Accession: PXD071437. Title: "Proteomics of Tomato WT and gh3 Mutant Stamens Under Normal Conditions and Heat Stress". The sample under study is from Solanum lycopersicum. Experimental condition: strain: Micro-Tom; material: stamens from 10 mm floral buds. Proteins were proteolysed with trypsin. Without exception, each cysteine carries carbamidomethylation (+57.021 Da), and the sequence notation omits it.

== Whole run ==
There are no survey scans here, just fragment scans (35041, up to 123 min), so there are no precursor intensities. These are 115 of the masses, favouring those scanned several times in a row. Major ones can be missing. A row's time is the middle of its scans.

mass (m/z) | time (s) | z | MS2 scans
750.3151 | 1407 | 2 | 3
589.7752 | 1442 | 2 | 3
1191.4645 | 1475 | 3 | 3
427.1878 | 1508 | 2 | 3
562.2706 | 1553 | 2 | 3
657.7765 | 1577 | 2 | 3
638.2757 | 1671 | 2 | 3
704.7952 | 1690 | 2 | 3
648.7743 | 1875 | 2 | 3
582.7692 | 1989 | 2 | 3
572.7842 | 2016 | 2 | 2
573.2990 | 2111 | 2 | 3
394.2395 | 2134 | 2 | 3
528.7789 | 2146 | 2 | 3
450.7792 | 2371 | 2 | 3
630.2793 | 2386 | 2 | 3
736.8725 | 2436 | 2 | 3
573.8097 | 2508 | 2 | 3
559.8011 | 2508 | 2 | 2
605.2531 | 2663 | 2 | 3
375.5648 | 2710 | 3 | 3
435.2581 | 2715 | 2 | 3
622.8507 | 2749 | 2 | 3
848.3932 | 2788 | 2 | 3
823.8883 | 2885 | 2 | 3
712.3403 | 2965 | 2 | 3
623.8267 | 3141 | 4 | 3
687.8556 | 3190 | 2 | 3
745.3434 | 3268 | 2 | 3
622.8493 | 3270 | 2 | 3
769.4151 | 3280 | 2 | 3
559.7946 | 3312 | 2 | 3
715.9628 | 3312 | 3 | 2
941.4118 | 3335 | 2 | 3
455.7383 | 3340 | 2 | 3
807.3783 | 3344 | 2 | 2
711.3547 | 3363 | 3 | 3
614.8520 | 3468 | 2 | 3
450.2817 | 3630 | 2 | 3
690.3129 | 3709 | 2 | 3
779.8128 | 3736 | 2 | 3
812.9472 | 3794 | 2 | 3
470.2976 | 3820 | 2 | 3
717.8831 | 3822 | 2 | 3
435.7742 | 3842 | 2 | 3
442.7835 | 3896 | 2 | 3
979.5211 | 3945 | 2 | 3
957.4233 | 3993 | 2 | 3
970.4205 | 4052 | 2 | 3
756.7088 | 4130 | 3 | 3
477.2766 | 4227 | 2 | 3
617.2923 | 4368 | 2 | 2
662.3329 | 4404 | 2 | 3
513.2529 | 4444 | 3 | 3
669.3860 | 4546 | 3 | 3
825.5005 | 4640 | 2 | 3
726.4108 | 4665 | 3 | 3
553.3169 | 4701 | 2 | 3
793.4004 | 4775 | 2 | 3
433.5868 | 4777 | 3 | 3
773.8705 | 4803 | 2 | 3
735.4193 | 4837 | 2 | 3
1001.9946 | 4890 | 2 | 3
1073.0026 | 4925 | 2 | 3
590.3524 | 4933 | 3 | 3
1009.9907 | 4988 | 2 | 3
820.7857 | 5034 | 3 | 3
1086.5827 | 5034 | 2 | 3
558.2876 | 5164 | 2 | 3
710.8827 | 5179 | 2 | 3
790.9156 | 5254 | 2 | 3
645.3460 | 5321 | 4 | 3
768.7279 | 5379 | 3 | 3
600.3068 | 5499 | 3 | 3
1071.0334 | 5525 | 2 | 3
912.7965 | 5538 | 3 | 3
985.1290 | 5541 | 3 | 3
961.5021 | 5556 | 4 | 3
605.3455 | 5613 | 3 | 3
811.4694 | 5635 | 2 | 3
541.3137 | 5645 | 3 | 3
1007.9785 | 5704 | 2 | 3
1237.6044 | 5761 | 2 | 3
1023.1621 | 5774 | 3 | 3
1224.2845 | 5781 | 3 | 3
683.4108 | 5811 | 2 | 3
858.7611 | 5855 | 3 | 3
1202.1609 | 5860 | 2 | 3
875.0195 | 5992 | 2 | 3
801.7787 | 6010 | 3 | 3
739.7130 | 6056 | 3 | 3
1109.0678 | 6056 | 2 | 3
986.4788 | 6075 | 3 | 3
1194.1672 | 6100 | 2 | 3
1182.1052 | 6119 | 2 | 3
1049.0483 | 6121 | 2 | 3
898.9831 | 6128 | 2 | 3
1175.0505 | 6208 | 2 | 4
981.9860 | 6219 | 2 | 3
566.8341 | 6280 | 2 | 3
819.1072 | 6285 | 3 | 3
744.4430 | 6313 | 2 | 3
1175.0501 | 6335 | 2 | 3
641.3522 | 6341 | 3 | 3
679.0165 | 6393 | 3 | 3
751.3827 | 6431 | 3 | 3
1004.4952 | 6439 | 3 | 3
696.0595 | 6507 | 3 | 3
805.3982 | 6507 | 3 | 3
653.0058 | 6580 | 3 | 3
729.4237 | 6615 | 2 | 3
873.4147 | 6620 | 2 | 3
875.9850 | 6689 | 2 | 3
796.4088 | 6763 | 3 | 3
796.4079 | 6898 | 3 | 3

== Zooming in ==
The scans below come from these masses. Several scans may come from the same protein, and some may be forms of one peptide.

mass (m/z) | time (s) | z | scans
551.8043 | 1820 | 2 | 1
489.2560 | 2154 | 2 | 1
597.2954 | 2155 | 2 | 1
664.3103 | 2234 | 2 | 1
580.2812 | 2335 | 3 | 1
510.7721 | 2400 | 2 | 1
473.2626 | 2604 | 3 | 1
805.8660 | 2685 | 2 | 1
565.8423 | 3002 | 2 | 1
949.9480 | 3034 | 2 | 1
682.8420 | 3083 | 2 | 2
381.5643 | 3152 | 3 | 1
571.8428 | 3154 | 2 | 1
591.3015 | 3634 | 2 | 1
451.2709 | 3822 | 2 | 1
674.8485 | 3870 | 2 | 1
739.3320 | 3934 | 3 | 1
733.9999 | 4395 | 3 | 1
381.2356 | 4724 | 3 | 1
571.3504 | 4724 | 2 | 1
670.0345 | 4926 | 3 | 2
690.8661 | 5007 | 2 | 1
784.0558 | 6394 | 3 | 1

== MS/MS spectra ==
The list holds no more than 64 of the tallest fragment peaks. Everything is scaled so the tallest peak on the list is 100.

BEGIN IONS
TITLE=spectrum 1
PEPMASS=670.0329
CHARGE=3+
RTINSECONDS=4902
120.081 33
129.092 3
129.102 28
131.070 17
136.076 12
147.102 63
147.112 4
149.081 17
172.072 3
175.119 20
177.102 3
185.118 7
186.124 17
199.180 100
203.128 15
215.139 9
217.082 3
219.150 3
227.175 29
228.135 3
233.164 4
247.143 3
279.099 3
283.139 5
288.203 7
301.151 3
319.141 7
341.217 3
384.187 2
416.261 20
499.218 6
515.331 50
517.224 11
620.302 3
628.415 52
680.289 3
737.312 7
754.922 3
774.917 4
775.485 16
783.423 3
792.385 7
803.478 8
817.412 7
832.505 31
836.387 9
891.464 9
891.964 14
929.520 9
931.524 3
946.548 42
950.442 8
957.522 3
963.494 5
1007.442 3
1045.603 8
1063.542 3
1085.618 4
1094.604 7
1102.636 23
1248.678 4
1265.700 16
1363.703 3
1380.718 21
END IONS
Ions assigned:
| m/z | ion |
|---|---|
| 175.119 | y1 +R |
| 288.203 | y2 +L |
| 416.261 | y3 +Q |
| 515.331 | y4 +V |
| 628.415 | y5 +I |
| 775.485 | y6 +F |
| 832.505 | y7 +G |
| 946.548 | y8 +N |
| 1102.636 | y10 +GV |
| 1265.700 | y11 +Y |
| 1380.718 | y12 +D |
| 754.922 | y13++ +K |
| 783.423 | y14++ +G |
| 891.464 | y16++ +TD |
| 227.175 | b2 +LI |
| 929.520 | y8-NH3 |
| 1085.618 | y10-NH3 |
| 1248.678 | y11-NH3 |
| 1363.703 | y12-NH3 |
| 774.917 | y14-NH3++ |
| 199.180 | a2 |
| 172.072 | int(NG) |
| 186.124 | int(GK) |
| 215.139 | int(IT) |
| 217.082 | int(TD) |
| 228.135 | int(VQ) |
| 279.099 | int(DY) |
| 301.151 | int(DGK) |
| 319.141 | int(NGF) |
| 341.217 | int(IVQ) |
| 120.081 | imm. F |
| 136.076 | imm. Y |
| 891.964 | y16++ M+1 |
Top candidate: LITDGKDYGVNGFIVQLR [almost certain, 99%]
From: Acyl-coenzyme A oxidase (Acx1A, Q5D8D3)

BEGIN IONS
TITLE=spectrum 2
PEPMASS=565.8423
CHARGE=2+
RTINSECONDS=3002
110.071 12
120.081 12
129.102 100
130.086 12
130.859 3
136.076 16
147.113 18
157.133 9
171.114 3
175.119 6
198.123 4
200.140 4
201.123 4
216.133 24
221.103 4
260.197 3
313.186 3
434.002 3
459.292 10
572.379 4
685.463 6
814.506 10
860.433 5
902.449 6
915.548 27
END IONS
Ions assigned:
| m/z | ion |
|---|---|
| 147.113 | y1 +K |
| 260.197 | y2 +L |
| 459.292 | y4 +AQ |
| 572.379 | y5 +L |
| 685.463 | y6 +L |
| 814.506 | y7 +E |
| 915.548 | y8 +T |
| 216.133 | b2 +SK |
| 129.102 | y1-H2O |
| 130.086 | y1-NH3 |
| 198.123 | b2-H2O |
| 313.186 | int(LAQ) |
Top candidate: SKTELLAQLK [almost certain, 99%]
From: a variant or close relative of 60S ribosomal protein L35 (LOC101267698, A0A3Q7FZC1)

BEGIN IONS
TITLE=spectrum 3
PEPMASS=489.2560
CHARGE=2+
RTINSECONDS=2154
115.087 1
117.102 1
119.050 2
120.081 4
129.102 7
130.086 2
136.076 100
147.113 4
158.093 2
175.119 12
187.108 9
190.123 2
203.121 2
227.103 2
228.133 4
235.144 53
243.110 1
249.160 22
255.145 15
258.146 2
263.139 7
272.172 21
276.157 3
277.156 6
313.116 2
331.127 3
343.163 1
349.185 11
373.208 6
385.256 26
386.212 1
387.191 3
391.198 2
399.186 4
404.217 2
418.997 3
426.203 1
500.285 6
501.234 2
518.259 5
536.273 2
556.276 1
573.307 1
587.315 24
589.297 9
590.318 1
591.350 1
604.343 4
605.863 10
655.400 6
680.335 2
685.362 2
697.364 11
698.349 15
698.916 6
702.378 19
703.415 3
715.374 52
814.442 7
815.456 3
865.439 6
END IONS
Ions assigned:
| m/z | ion |
|---|---|
| 175.119 | y1 +R |
| 272.172 | y2 +P |
| 385.256 | y3 +I |
| 500.285 | y4 +D |
| 587.315 | y5 +S |
| 715.374 | y6 +Q |
| 814.442 | y7 +V |
| 263.139 | b2 +YV |
| 391.198 | b3 +Q |
| 158.093 | y1-NH3 |
| 255.145 | y2-NH3 |
| 697.364 | y6-H2O |
| 698.349 | y6-NH3 |
| 349.185 | y6-H2O++ |
| 235.144 | a2 |
| 228.133 | int(VQ) |
| 313.116 | int(QSD-H2O) |
| 331.127 | int(QSD) |
| 136.076 | imm. Y |
Top candidate: YVQSDIPR [almost certain, 99%]
From: Acyl-coenzyme A oxidase (Acx1A, Q5D8D3)

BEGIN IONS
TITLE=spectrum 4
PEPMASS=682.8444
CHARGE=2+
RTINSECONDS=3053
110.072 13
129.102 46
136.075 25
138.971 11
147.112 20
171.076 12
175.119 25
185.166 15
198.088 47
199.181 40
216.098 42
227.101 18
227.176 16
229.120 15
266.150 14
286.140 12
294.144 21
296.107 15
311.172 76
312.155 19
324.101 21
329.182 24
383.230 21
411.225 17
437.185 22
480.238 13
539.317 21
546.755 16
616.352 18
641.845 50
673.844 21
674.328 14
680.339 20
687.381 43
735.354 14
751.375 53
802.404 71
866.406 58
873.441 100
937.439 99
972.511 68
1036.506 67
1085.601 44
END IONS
Ions assigned:
| m/z | ion |
|---|---|
| 175.119 | y1 +R |
| 680.339 | y6 |
| 751.375 | y7 +A |
| 866.406 | y8 +D |
| 937.439 | y9 +A |
| 1036.506 | y10 +V |
| 216.098 | b2 +QS |
| 329.182 | b3 +I |
| 687.381 | y7-CH4SO |
| 802.404 | y8-CH4SO |
| 873.441 | y9-CH4SO |
| 972.511 | y10-CH4SO |
| 1085.601 | y11-CH4SO |
| 198.088 | b2-H2O |
| 311.172 | b3-H2O |
| 312.155 | b3-NH3 |
| 411.225 | b4-NH3 |
| 673.844 | precursor-H2O++ |
| 674.328 | precursor-NH3++ |
| 286.140 | int(VAD) |
Top candidate: QSIVADASLAM[+15.9949]SR [almost certain, 99%]
From: Acyl-coenzyme A oxidase (Acx1A, Q5D8D3)

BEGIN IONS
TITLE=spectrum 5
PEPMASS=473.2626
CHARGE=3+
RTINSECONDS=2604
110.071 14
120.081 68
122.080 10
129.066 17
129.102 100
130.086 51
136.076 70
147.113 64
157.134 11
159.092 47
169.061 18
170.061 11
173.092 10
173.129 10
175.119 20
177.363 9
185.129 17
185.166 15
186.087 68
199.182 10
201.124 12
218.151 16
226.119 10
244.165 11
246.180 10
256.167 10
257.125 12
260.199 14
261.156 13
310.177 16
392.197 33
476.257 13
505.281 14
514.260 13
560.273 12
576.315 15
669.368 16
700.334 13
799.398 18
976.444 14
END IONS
Ions assigned: nothing assigned
Top candidate: no confident match

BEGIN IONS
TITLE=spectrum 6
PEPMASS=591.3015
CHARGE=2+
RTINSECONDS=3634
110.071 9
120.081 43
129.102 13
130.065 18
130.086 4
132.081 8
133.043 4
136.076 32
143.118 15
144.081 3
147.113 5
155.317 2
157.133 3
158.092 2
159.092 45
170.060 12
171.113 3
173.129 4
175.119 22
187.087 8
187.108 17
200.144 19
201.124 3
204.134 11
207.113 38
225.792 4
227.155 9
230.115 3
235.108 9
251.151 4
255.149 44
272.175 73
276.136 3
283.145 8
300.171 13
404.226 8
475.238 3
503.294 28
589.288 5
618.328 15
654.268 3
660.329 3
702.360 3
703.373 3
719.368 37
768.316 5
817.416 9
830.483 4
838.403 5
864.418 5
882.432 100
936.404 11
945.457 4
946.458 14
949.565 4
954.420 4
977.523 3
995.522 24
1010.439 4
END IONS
Ions assigned:
| m/z | ion |
|---|---|
| 175.119 | y1 +R |
| 404.226 | y3 +TQ |
| 503.294 | y4 +V |
| 719.368 | y6 +TD |
| 882.432 | y7 +Y |
| 995.522 | y8 +L |
| 300.171 | b2 +WL |
| 158.092 | y1-NH3 |
| 864.418 | y7-H2O |
| 272.175 | a2 |
| 173.129 | int(VT-CO) |
| 201.124 | int(VT) |
| 230.115 | int(TQ) |
| 136.076 | imm. Y |
| 159.092 | imm. W |
Top candidate: WLYTDVTQR [almost certain, 99%]
From: Acyl-coenzyme A oxidase (Acx1A, Q5D8D3)

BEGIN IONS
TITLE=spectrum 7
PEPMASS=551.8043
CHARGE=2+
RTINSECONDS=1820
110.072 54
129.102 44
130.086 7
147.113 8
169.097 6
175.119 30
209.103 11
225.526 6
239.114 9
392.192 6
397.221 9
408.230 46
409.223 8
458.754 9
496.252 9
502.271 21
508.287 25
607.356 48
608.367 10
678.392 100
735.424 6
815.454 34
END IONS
Ions assigned:
| m/z | ion |
|---|---|
| 175.119 | y1 +R |
| 409.223 | y3 +YA |
| 508.287 | y4 +V |
| 607.356 | y5 +V |
| 678.392 | y6 +A |
| 815.454 | y7 +H |
| 408.230 | y7++ |
| 458.754 | y8++ +T |
| 502.271 | y9++ +S |
| 496.252 | b5 |
| 392.192 | y3-NH3 |
| 169.097 | b2-H2O |
| 209.103 | int(HA) |
| 239.114 | int(TH) |
| 110.072 | imm. H |
Top candidate: VSTHAVVYAR [almost certain, 99%]
From: Acyl-coenzyme A oxidase (Acx1A, Q5D8D3)

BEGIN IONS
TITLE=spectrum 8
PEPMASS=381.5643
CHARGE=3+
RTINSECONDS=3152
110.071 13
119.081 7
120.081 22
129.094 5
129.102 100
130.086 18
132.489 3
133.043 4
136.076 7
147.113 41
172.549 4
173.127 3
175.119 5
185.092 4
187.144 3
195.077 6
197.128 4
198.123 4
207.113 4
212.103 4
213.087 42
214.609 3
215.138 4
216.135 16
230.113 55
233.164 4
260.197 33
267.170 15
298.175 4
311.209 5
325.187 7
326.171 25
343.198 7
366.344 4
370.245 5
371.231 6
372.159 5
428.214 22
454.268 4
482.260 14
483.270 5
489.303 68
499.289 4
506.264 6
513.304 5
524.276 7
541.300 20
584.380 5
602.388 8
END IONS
Ions assigned:
| m/z | ion |
|---|---|
| 147.113 | y1 +K |
| 260.197 | y2 +L |
| 489.303 | y4 +TQ |
| 602.388 | y5 +L |
| 216.135 | b2 +SK |
| 428.214 | b4 +PD |
| 214.609 | b4++ |
| 541.300 | b5 +L |
| 129.102 | y1-H2O |
| 130.086 | y1-NH3 |
| 370.245 | y3-H2O |
| 371.231 | y3-NH3 |
| 584.380 | y5-H2O |
| 198.123 | b2-H2O |
| 524.276 | b5-NH3 |
| 513.304 | a5 |
| 325.187 | int(LTQ-H2O) |
| 326.171 | int(PDL) |
| 343.198 | int(LTQ) |
| 454.268 | int(KPDL) |
Top candidate: SKPDLLTQLK [almost certain, 99%]
From: a variant or close relative of 60S ribosomal protein L35 (LOC101267698, A0A3Q7FZC1)

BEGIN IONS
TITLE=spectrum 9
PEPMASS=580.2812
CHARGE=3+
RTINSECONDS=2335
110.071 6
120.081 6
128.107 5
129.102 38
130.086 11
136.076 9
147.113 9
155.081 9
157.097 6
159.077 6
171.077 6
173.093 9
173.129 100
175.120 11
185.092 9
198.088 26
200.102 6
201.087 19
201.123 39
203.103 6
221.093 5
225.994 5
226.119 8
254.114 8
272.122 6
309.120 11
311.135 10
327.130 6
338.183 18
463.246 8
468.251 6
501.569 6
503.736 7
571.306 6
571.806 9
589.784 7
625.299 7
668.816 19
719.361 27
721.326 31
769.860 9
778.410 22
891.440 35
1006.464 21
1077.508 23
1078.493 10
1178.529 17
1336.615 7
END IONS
Ions assigned:
| m/z | ion |
|---|---|
| 147.113 | y1 +K |
| 463.246 | y3 +CR |
| 721.326 | y5 +EE |
| 891.440 | y7 +GI |
| 1006.464 | y8 +D |
| 503.736 | y8++ |
| 1077.508 | y9 +A |
| 1178.529 | y10 +T |
| 589.784 | y10++ |
| 625.299 | y11++ +A |
| 1336.615 | y12 +S |
| 668.816 | y12++ |
| 769.860 | y14++ +TT |
| 201.123 | b2 +SL |
| 129.102 | y1-H2O |
| 130.086 | y1-NH3 |
| 173.129 | a2 |
| 155.081 | int(AT-H2O) |
| 159.077 | int(SA) |
| 173.093 | int(AT) |
| 185.092 | int(TT-H2O) |
| 203.103 | int(TT) |
Top candidate: SLTTSATADGIEECRK [almost certain, 99%]
From: Acyl-coenzyme A oxidase (Acx1A, Q5D8D3)

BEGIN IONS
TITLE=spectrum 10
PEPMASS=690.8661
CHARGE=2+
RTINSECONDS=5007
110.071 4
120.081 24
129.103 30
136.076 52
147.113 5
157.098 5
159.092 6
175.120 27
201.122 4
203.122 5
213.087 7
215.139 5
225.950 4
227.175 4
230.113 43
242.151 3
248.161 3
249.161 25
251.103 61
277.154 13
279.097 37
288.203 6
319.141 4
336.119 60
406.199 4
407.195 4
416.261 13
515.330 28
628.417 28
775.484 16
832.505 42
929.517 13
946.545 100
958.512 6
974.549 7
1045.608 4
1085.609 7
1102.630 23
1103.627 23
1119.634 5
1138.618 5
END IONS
Relative to scan 1, this peptide measures about 627.36 Da lighter. The peaks in common include that scan's y2, y3, y4, y5, y6, y7, y8 and y10.
Ions assigned:
| m/z | ion |
|---|---|
| 175.120 | y1 +R |
| 288.203 | y2 +L |
| 416.261 | y3 +Q |
| 515.330 | y4 +V |
| 628.417 | y5 +I |
| 775.484 | y6 +F |
| 832.505 | y7 +G |
| 946.545 | y8 +N |
| 1045.608 | y9 +V |
| 1102.630 | y10 +G |
| 279.097 | b2 +DY |
| 336.119 | b3 +G |
| 929.517 | y8-NH3 |
| 1085.609 | y10-NH3 |
| 251.103 | a2 |
| 129.103 | int(GV-CO) |
| 157.098 | int(GV) |
| 242.151 | int(QL) |
| 319.141 | int(NGF) |
| 120.081 | imm. F |
| 136.076 | imm. Y |
| 1103.627 | y10 M+1 |
Top candidate: DYGVNGFIVQLR [almost certain, 99%]
From: Acyl-coenzyme A oxidase (Acx1A, Q5D8D3)

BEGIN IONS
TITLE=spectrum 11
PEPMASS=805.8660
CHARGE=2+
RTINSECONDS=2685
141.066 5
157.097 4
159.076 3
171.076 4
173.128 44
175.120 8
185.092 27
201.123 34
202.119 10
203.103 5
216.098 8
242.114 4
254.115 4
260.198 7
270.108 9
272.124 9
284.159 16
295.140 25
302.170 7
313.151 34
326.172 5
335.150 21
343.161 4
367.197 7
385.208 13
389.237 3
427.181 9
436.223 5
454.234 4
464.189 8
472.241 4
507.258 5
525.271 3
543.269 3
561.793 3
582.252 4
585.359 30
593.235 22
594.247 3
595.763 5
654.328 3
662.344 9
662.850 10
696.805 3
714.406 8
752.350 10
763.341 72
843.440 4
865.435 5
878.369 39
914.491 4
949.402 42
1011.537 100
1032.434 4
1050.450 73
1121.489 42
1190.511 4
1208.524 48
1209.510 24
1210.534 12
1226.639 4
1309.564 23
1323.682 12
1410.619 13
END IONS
Compared with scan 9, the neutral mass is about 128.10 Da lighter. Recurring here: scan 9's b2. Moved by the same mass: that scan's y3 to 335.150 (y2 here), y5 to 593.235 (y4 here), y7 to 763.341 (y6 here), y8 to 878.369 (y7 here), y9 to 949.402 (y8 here).
Ions assigned:
| m/z | ion |
|---|---|
| 175.120 | y1 +R |
| 335.150 | y2 +C |
| 464.189 | y3 +E |
| 593.235 | y4 +E |
| 763.341 | y6 +GI |
| 878.369 | y7 +D |
| 949.402 | y8 +A |
| 1050.450 | y9 +T |
| 1121.489 | y10 +A |
| 1208.524 | y11 +S |
| 1309.564 | y12 +T |
| 1410.619 | y13 +T |
| 201.123 | b2 +SL |
| 302.170 | b3 +T |
| 662.344 | b7 |
| 1032.434 | y9-H2O |
| 1190.511 | y11-H2O |
| 595.763 | y11-H2O++ |
| 696.805 | y13-H2O++ |
| 284.159 | b3-H2O |
| 385.208 | b4-H2O |
| 472.241 | b5-H2O |
| 543.269 | b6-H2O |
| 173.128 | a2 |
| 185.092 | int(TT-H2O) |
| 203.103 | int(TT) |
Top candidate: SLTTSATADGIEECR [almost certain, 99%]
From: Acyl-coenzyme A oxidase (Acx1A, Q5D8D3)
Probable co-eluting peptide: ASEPSQPAEEPVEIK, 2+, precursor 805.90. Ions: b2 159.076, y2 260.198, y3 389.237, y5 585.359, y6 714.406, y7 843.440, y9 1011.537, y12 1323.682

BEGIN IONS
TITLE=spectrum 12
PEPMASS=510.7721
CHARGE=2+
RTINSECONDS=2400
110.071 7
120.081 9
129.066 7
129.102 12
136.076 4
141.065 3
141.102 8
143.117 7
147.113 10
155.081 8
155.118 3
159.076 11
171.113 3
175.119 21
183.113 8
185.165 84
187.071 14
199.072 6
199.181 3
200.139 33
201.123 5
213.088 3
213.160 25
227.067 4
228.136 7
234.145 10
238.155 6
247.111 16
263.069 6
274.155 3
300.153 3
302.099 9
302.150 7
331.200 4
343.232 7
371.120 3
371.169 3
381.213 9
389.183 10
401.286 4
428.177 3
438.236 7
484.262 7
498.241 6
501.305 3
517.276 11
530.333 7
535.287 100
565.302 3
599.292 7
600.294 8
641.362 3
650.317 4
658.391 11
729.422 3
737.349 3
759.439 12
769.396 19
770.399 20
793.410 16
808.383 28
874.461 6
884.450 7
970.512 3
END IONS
Ions assigned:
| m/z | ion |
|---|---|
| 147.113 | y1 +K |
| 234.145 | y2 +S |
| 381.213 | y3 +F |
| 438.236 | y4 +G |
| 535.287 | y5 +P |
| 650.317 | y6 +D |
| 737.349 | y7 +S |
| 808.383 | y8 +A |
| 213.160 | b2 +LV |
| 129.102 | y1-H2O |
| 517.276 | y5-H2O |
| 565.302 | b6-H2O |
| 185.165 | a2 |
| 141.065 | int(AS-H2O) |
| 143.117 | int(VA-CO) |
| 155.081 | int(PG) |
| 159.076 | int(AS) |
| 171.113 | int(VA) |
| 213.088 | int(DP) |
| 302.150 | int(PGF) |
| 389.183 | int(PGFS) |
| 120.081 | imm. F |
Top candidate: LVASDPGFSK [almost certain, 99%]
From: Acyl-coenzyme A oxidase (Acx1A, Q5D8D3)

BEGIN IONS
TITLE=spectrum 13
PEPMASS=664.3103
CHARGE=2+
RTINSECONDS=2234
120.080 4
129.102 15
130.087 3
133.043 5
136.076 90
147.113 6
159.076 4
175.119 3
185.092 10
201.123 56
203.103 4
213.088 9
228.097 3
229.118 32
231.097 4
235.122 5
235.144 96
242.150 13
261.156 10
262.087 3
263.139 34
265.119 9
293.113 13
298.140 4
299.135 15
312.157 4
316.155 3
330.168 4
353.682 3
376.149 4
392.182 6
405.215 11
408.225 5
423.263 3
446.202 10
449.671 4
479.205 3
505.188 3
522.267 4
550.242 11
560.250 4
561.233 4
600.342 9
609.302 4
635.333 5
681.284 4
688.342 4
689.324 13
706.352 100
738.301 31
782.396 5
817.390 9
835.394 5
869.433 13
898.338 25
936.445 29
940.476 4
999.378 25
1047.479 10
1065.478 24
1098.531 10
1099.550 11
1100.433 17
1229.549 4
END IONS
Ions assigned:
| m/z | ion |
|---|---|
| 147.113 | y1 +K |
| 261.156 | y2 +N |
| 408.225 | y3 +F |
| 522.267 | y4 +N |
| 609.302 | y5 +S |
| 706.352 | y6 +P |
| 353.682 | y6++ |
| 835.394 | y7 +E |
| 936.445 | y8 +T |
| 1065.478 | y9 +E |
| 263.139 | b2 +VY |
| 392.182 | b3 +E |
| 129.102 | y1-H2O |
| 130.087 | y1-NH3 |
| 688.342 | y6-H2O |
| 689.324 | y6-NH3 |
| 817.390 | y7-H2O |
| 1047.479 | y9-H2O |
| 235.144 | a2 |
| 185.092 | int(PS) |
| 203.103 | int(ET-CO) |
| 213.088 | int(ET-H2O) |
| 231.097 | int(ET) |
| 265.119 | int(YE-CO) |
| 293.113 | int(YE) |
| 299.135 | int(PSN) |
| 446.202 | int(PSNF) |
| 560.250 | int(PSNFN) |
| 120.080 | imm. F |
| 136.076 | imm. Y |
Top candidate: VYETEPSNFNK [almost certain, 99%]
From: Uncharacterized protein (LOC101252997, A0A3Q7GXF8)

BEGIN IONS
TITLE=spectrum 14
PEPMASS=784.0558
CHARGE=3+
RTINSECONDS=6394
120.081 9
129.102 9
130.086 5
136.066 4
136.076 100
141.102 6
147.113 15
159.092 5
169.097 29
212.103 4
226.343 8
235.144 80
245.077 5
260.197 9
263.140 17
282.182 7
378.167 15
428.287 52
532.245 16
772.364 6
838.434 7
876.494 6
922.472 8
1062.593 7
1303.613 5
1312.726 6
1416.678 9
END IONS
Ions assigned:
| m/z | ion |
|---|---|
| 147.113 | y1 +K |
| 260.197 | y2 +I |
| 428.287 | y4 +PA |
| 876.494 | y8 |
| 1062.593 | y9 +W |
| 1312.726 | y11 +LH |
| 838.434 | y14++ +FTD |
| 922.472 | y16++ +PA |
| 263.140 | b2 +YV |
| 378.167 | b3 +D |
| 129.102 | y1-H2O |
| 130.086 | y1-NH3 |
| 235.144 | a2 |
| 141.102 | int(PA-CO) |
| 169.097 | int(PA) |
| 245.077 | int(DE) |
| 282.182 | int(IPA) |
| 120.081 | imm. F |
| 136.076 | imm. Y |
| 159.092 | imm. W |
Top candidate: YVDEPAFTDLHWGMFIPAIK [almost certain, 99%]
From: Acyl-coenzyme A oxidase (Acx1A, Q5D8D3)

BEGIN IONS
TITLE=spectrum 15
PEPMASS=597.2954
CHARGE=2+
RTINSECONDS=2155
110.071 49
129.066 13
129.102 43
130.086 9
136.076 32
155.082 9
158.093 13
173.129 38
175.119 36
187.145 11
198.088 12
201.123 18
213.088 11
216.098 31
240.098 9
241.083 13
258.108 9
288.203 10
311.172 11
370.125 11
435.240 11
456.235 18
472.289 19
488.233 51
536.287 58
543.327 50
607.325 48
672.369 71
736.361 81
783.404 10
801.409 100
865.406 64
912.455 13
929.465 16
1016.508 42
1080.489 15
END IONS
Ions assigned:
| m/z | ion |
|---|---|
| 175.119 | y1 +R |
| 288.203 | y2 +L |
| 435.240 | y3 +M[+15.9949] |
| 536.287 | y4 +T |
| 607.325 | y5 +A |
| 736.361 | y6 +E |
| 865.406 | y7 +E |
| 1080.489 | y9 +SQ |
| 201.123 | b2 +LS |
| 158.093 | y1-NH3 |
| 472.289 | y4-CH4SO |
| 543.327 | y5-CH4SO |
| 672.369 | y6-CH4SO |
| 801.409 | y7-CH4SO |
| 929.465 | y8-CH4SO |
| 488.233 | y8-H2O++ |
| 311.172 | b3-H2O |
| 173.129 | a2 |
| 198.088 | int(SQ-H2O) |
| 216.098 | int(SQ) |
| 240.098 | int(QE-H2O) |
| 258.108 | int(QE) |
Top candidate: LSQEEATM[+15.9949]LR [almost certain, 99%]
From: Acyl-coenzyme A oxidase (Acx1A, Q5D8D3)

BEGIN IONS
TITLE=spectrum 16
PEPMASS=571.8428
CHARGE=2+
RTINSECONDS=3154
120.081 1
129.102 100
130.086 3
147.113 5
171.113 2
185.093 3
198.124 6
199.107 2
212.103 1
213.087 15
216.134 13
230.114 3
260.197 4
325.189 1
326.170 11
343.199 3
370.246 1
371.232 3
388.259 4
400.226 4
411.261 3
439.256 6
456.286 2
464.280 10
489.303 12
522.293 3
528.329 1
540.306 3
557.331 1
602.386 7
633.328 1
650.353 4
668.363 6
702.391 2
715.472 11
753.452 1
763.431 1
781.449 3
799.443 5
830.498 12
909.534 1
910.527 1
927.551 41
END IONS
Same neutral mass as scan 8, in a different charge state and at about the same time. The peaks in common include scan 8's b2, y1, y2, y4 and y5.
Ions assigned:
| m/z | ion |
|---|---|
| 147.113 | y1 +K |
| 260.197 | y2 +L |
| 388.259 | y3 +Q |
| 489.303 | y4 +T |
| 602.386 | y5 +L |
| 715.472 | y6 +L |
| 830.498 | y7 +D |
| 927.551 | y8 +P |
| 464.280 | y8++ |
| 528.329 | y9++ +K |
| 216.134 | b2 +SK |
| 129.102 | y1-H2O |
| 130.086 | y1-NH3 |
| 370.246 | y3-H2O |
| 371.232 | y3-NH3 |
| 909.534 | y8-H2O |
| 910.527 | y8-NH3 |
| 198.124 | b2-H2O |
| 199.107 | b2-NH3 |
| 185.093 | int(PD-CO) |
| 212.103 | int(TQ-H2O) |
| 213.087 | int(PD) |
| 230.114 | int(TQ) |
| 325.189 | int(LTQ-H2O) |
| 326.170 | int(PDL) |
| 343.199 | int(LTQ) |
| 439.256 | int(PDLL) |
| 540.306 | int(PDLLT) |
| 668.363 | int(PDLLTQ) |
Top candidate: SKPDLLTQLK [almost certain, 99%]
From: a variant or close relative of 60S ribosomal protein L35 (LOC101267698, A0A3Q7FZC1)

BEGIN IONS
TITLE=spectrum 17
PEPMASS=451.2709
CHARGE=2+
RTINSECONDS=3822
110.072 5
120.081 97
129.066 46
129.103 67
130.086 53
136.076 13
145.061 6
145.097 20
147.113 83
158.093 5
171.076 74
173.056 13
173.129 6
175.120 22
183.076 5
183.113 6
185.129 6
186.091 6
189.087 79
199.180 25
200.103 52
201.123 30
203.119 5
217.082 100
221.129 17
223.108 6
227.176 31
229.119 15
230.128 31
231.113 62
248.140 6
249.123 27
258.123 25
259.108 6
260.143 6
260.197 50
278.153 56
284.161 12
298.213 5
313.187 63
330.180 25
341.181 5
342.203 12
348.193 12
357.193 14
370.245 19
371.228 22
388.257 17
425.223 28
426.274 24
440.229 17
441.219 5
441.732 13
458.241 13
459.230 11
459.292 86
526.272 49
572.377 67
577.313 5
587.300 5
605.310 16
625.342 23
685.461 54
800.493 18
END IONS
Ions assigned:
| m/z | ion |
|---|---|
| 147.113 | y1 +K |
| 260.197 | y2 +L |
| 388.257 | y3 +Q |
| 459.292 | y4 +A |
| 572.377 | y5 +L |
| 685.461 | y6 +L |
| 800.493 | y7 +D |
| 217.082 | b2 +TD |
| 129.103 | y1-H2O |
| 130.086 | y1-NH3 |
| 370.245 | y3-H2O |
| 371.228 | y3-NH3 |
| 189.087 | a2 |
| 298.213 | int(LLA) |
| 313.187 | int(LAQ) |
| 342.203 | int(DLL) |
| 426.274 | int(LLAQ) |
Top candidate: TDLLAQLK [almost certain, 99%]
From: 60S ribosomal protein L35 (LOC101267698, A0A3Q7FZC1)

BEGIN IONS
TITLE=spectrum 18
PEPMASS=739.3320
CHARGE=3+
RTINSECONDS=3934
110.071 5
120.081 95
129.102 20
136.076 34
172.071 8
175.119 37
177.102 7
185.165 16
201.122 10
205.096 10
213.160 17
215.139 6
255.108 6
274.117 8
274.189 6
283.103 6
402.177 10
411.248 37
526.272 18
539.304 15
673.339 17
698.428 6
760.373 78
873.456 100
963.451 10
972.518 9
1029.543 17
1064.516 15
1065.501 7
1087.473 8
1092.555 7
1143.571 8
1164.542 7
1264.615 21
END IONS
Ions assigned:
| m/z | ion |
|---|---|
| 175.119 | y1 +R |
| 274.189 | y2 +V |
| 411.248 | y3 +H |
| 526.272 | y4 +D |
| 673.339 | y5 +F |
| 760.373 | y6 +S |
| 873.456 | y7 +L |
| 972.518 | y8 +V |
| 1029.543 | y9 +G |
| 205.096 | b2 +FG |
| 177.102 | a2 |
| 172.071 | int(GN) |
| 185.165 | int(VL-CO) |
| 201.122 | int(LS) |
| 213.160 | int(VL) |
| 110.071 | imm. H |
| 120.081 | imm. F |
| 136.076 | imm. Y |
Top candidate: FGNGAYNSM[+15.9949]DNGVLSFDHVR [almost certain, 99%]
From: Acyl-coenzyme A oxidase (Acx1A, Q5D8D3)

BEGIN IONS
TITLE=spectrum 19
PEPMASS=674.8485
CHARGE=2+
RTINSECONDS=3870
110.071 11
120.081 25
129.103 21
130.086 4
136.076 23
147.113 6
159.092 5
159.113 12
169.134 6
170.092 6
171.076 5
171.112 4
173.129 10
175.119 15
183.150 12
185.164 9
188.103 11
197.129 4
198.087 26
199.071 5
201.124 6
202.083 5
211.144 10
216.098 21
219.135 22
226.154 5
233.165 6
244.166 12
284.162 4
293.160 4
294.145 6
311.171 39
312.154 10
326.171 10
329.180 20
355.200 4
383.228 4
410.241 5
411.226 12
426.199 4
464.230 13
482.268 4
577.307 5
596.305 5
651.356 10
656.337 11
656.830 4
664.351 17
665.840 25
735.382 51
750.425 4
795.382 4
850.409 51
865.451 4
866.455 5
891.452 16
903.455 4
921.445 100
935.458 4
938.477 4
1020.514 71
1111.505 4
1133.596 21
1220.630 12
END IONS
Compared with scan 4, the neutral mass is about 15.99 Da lighter. The peaks in common include that scan's b2, b3 and y1. Moved by the same mass: scan 4's y7 to 735.382, y8 to 850.409, y9 to 921.445, y10 to 1020.514.
Ions assigned:
| m/z | ion |
|---|---|
| 175.119 | y1 +R |
| 464.230 | y4 +AMS |
| 577.307 | y5 +L |
| 735.382 | y7 +AS |
| 850.409 | y8 +D |
| 921.445 | y9 +A |
| 1020.514 | y10 +V |
| 1133.596 | y11 +I |
| 1220.630 | y12 +S |
| 216.098 | b2 +QS |
| 329.180 | b3 +I |
| 198.087 | b2-H2O |
| 199.071 | b2-NH3 |
| 311.171 | b3-H2O |
| 312.154 | b3-NH3 |
| 410.241 | b4-H2O |
| 411.226 | b4-NH3 |
| 596.305 | b6-H2O |
| 188.103 | a2 |
| 665.840 | precursor-H2O++ |
| 171.112 | int(VA) |
| 173.129 | int(SI-CO) |
| 201.124 | int(SI) |
Top candidate: QSIVADASLAMSR [almost certain, 99%]
From: Acyl-coenzyme A oxidase (Acx1A, Q5D8D3)

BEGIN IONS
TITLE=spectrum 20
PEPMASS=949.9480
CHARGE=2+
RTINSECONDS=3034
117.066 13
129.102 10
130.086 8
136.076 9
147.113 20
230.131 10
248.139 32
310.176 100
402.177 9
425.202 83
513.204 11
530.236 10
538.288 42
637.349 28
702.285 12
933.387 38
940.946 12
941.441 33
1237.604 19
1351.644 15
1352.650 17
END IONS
Ions assigned:
| m/z | ion |
|---|---|
| 147.113 | y1 +K |
| 310.176 | y2 +Y |
| 425.202 | y3 +D |
| 538.288 | y4 +I |
| 637.349 | y5 +V |
| 1237.604 | y11 |
| 1351.644 | y12 +N |
| 129.102 | y1-H2O |
| 130.086 | y1-NH3 |
| 402.177 | b4-H2O |
| 530.236 | b5-H2O |
| 702.285 | b7-NH3 |
| 248.139 | a2 |
| 940.946 | precursor-H2O++ |
| 941.441 | precursor-NH3++ |
| 136.076 | imm. Y |
| 1352.650 | y12 M+1 |
Top candidate: QFGSQNGGQETQVIDYK [highly likely, 90%]
From: Acyl-coenzyme A oxidase (Acx1A, Q5D8D3)

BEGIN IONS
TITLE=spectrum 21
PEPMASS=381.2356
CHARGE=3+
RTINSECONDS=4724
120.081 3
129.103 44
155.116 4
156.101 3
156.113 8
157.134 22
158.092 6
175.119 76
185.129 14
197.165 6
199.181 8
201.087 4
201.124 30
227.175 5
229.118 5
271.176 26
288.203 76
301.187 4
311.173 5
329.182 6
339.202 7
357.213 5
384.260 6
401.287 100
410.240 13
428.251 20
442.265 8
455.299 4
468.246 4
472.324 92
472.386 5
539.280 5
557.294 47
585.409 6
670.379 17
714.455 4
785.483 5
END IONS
Ions assigned:
| m/z | ion |
|---|---|
| 175.119 | y1 +R |
| 288.203 | y2 +L |
| 401.287 | y3 +L |
| 472.324 | y4 +A |
| 585.409 | y5 +L |
| 714.455 | y6 +E |
| 785.483 | y7 +A |
| 229.118 | b2 +DL |
| 357.213 | b3 +K |
| 428.251 | b4 +A |
| 557.294 | b5 +E |
| 670.379 | b6 +L |
| 158.092 | y1-NH3 |
| 271.176 | y2-NH3 |
| 384.260 | y3-NH3 |
| 455.299 | y4-NH3 |
| 339.202 | b3-H2O |
| 410.240 | b4-H2O |
| 539.280 | b5-H2O |
| 201.124 | a2 |
| 157.134 | int(LA-CO) |
| 185.129 | int(LA) |
| 199.181 | int(LL-CO) |
| 201.087 | int(AE) |
| 227.175 | int(LL) |
| 311.173 | int(KAE-H2O) |
| 329.182 | int(KAE) |
| 442.265 | int(LKAE) |
Top candidate: DLKAELALLR [almost certain, 99%]
From: 60S ribosomal protein L35 (LOC101267698, A0A3Q7FZC1)

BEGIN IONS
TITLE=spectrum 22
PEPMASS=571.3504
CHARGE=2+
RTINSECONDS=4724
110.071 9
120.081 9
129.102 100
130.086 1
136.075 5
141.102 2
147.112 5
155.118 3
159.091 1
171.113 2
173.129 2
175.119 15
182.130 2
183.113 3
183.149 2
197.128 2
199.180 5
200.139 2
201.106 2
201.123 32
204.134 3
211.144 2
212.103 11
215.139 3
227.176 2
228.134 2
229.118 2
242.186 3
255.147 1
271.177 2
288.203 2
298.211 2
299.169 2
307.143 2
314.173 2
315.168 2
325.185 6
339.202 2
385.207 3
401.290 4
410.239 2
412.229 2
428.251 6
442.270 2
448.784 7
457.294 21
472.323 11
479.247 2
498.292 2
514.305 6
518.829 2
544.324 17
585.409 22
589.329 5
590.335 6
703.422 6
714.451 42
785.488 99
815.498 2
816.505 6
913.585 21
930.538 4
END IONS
Same neutral mass as scan 21, at another charge and at about the same time. The peaks in common include that scan's b4, y1, y2, y3, y4, y5, y6 and y7.
Ions assigned:
| m/z | ion |
|---|---|
| 175.119 | y1 +R |
| 288.203 | y2 +L |
| 401.290 | y3 +L |
| 472.323 | y4 +A |
| 585.409 | y5 +L |
| 714.451 | y6 +E |
| 785.488 | y7 +A |
| 913.585 | y8 +K |
| 457.294 | y8++ |
| 229.118 | b2 +DL |
| 428.251 | b4 +KA |
| 271.177 | y2-NH3 |
| 448.784 | y8-NH3++ |
| 339.202 | b3-H2O |
| 410.239 | b4-H2O |
| 201.123 | a2 |
| 199.180 | int(LL-CO) |
| 200.139 | int(KA) |
| 227.176 | int(LL) |
| 242.186 | int(LK) |
| 298.211 | int(LAL) |
| 314.173 | int(AEL) |
| 385.207 | int(AELA) |
Top candidate: DLKAELALLR [almost certain, 99%]
From: 60S ribosomal protein L35 (LOC101267698, A0A3Q7FZC1)

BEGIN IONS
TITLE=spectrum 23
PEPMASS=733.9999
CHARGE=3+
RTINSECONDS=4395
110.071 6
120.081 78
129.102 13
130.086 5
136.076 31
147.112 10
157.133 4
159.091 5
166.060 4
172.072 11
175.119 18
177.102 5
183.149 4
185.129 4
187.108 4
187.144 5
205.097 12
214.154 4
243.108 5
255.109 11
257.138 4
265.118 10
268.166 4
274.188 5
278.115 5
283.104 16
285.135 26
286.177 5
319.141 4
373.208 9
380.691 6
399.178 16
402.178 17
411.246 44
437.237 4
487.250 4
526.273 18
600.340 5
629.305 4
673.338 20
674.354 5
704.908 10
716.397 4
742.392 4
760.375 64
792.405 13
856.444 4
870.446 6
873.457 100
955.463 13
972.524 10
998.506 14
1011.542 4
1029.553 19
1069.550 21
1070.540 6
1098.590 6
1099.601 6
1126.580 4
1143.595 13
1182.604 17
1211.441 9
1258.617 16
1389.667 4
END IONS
Relative to scan 18, the neutral mass is about 16.00 Da lighter. Recurring here: that scan's y2, y3, y4, y5, y6, y7, y8 and y9.
Ions assigned:
| m/z | ion |
|---|---|
| 175.119 | y1 +R |
| 274.188 | y2 +V |
| 411.246 | y3 +H |
| 526.273 | y4 +D |
| 673.338 | y5 +F |
| 760.375 | y6 +S |
| 380.691 | y6++ |
| 873.457 | y7 +L |
| 437.237 | y7++ |
| 972.524 | y8 +V |
| 1029.553 | y9 +G |
| 1143.595 | y10 +N |
| 1258.617 | y11 +D |
| 1389.667 | y12 +M |
| 205.097 | b2 +FG |
| 319.141 | b3 +N |
| 1011.542 | y9-H2O |
| 1211.441 | b12-NH3 |
| 177.102 | a2 |
| 172.072 | int(GN) |
| 243.108 | int(NGA) |
| 278.115 | int(YN) |
| 110.071 | imm. H |
| 120.081 | imm. F |
| 136.076 | imm. Y |
Top candidate: FGNGAYNSMDNGVLSFDHVR [almost certain, 99%]
From: Acyl-coenzyme A oxidase (Acx1A, Q5D8D3)

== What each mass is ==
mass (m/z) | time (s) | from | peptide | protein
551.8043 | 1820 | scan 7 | VSTHAVVYAR | Acx1A
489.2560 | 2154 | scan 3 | YVQSDIPR | Acx1A
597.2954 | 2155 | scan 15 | LSQEEATM[+15.9949]LR | Acx1A
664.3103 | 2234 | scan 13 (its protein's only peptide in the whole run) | VYETEPSNFNK | Uncharacterized protein (A0A3Q7GXF8) (rests on one peptide)
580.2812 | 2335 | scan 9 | SLTTSATADGIEECRK | Acx1A
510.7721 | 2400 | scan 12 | LVASDPGFSK | Acx1A
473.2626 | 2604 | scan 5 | unlabelled | -
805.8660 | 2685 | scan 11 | SLTTSATADGIEECR | Acx1A
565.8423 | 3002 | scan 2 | SKTELLAQLK | a variant or close relative of 60S ribosomal protein L35 (A0A3Q7FZC1)
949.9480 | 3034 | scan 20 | QFGSQNGGQETQVIDYK | Acx1A
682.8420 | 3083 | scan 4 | QSIVADASLAM[+15.9949]SR | Acx1A
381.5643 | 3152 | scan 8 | SKPDLLTQLK | a variant or close relative of 60S ribosomal protein L35 (A0A3Q7FZC1)
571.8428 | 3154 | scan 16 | SKPDLLTQLK | a variant or close relative of 60S ribosomal protein L35 (A0A3Q7FZC1)
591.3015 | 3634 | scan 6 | WLYTDVTQR | Acx1A
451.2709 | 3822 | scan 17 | TDLLAQLK | 60S ribosomal protein L35 (A0A3Q7FZC1)
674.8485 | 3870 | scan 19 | QSIVADASLAMSR | Acx1A
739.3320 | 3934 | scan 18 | FGNGAYNSM[+15.9949]DNGVLSFDHVR | Acx1A
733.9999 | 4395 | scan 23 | FGNGAYNSMDNGVLSFDHVR | Acx1A
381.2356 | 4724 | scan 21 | DLKAELALLR | 60S ribosomal protein L35 (A0A3Q7FZC1)
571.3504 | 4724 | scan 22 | DLKAELALLR | 60S ribosomal protein L35 (A0A3Q7FZC1)
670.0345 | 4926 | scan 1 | LITDGKDYGVNGFIVQLR | Acx1A
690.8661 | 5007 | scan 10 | DYGVNGFIVQLR | Acx1A
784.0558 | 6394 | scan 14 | YVDEPAFTDLHWGMFIPAIK | Acx1A

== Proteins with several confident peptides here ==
- Scans 1, 3, 4, 6, 7, 9, 10, 11, 12, 14, 15, 18, 19, 20 and 23: 13 peptides of Acyl-coenzyme A oxidase (Acx1A, Q5D8D3). These scans cover residues 41-50, 81-90, 92-111, 182-209, 229-248, 267-274, 286-298, 312-328, 353-361 and 382-397 of its 664 residues.
- Scans 2, 8, 16, 17, 21 and 22: 4 peptides of 60S ribosomal protein L35 (LOC101267698, A0A3Q7FZC1) or of its close relatives.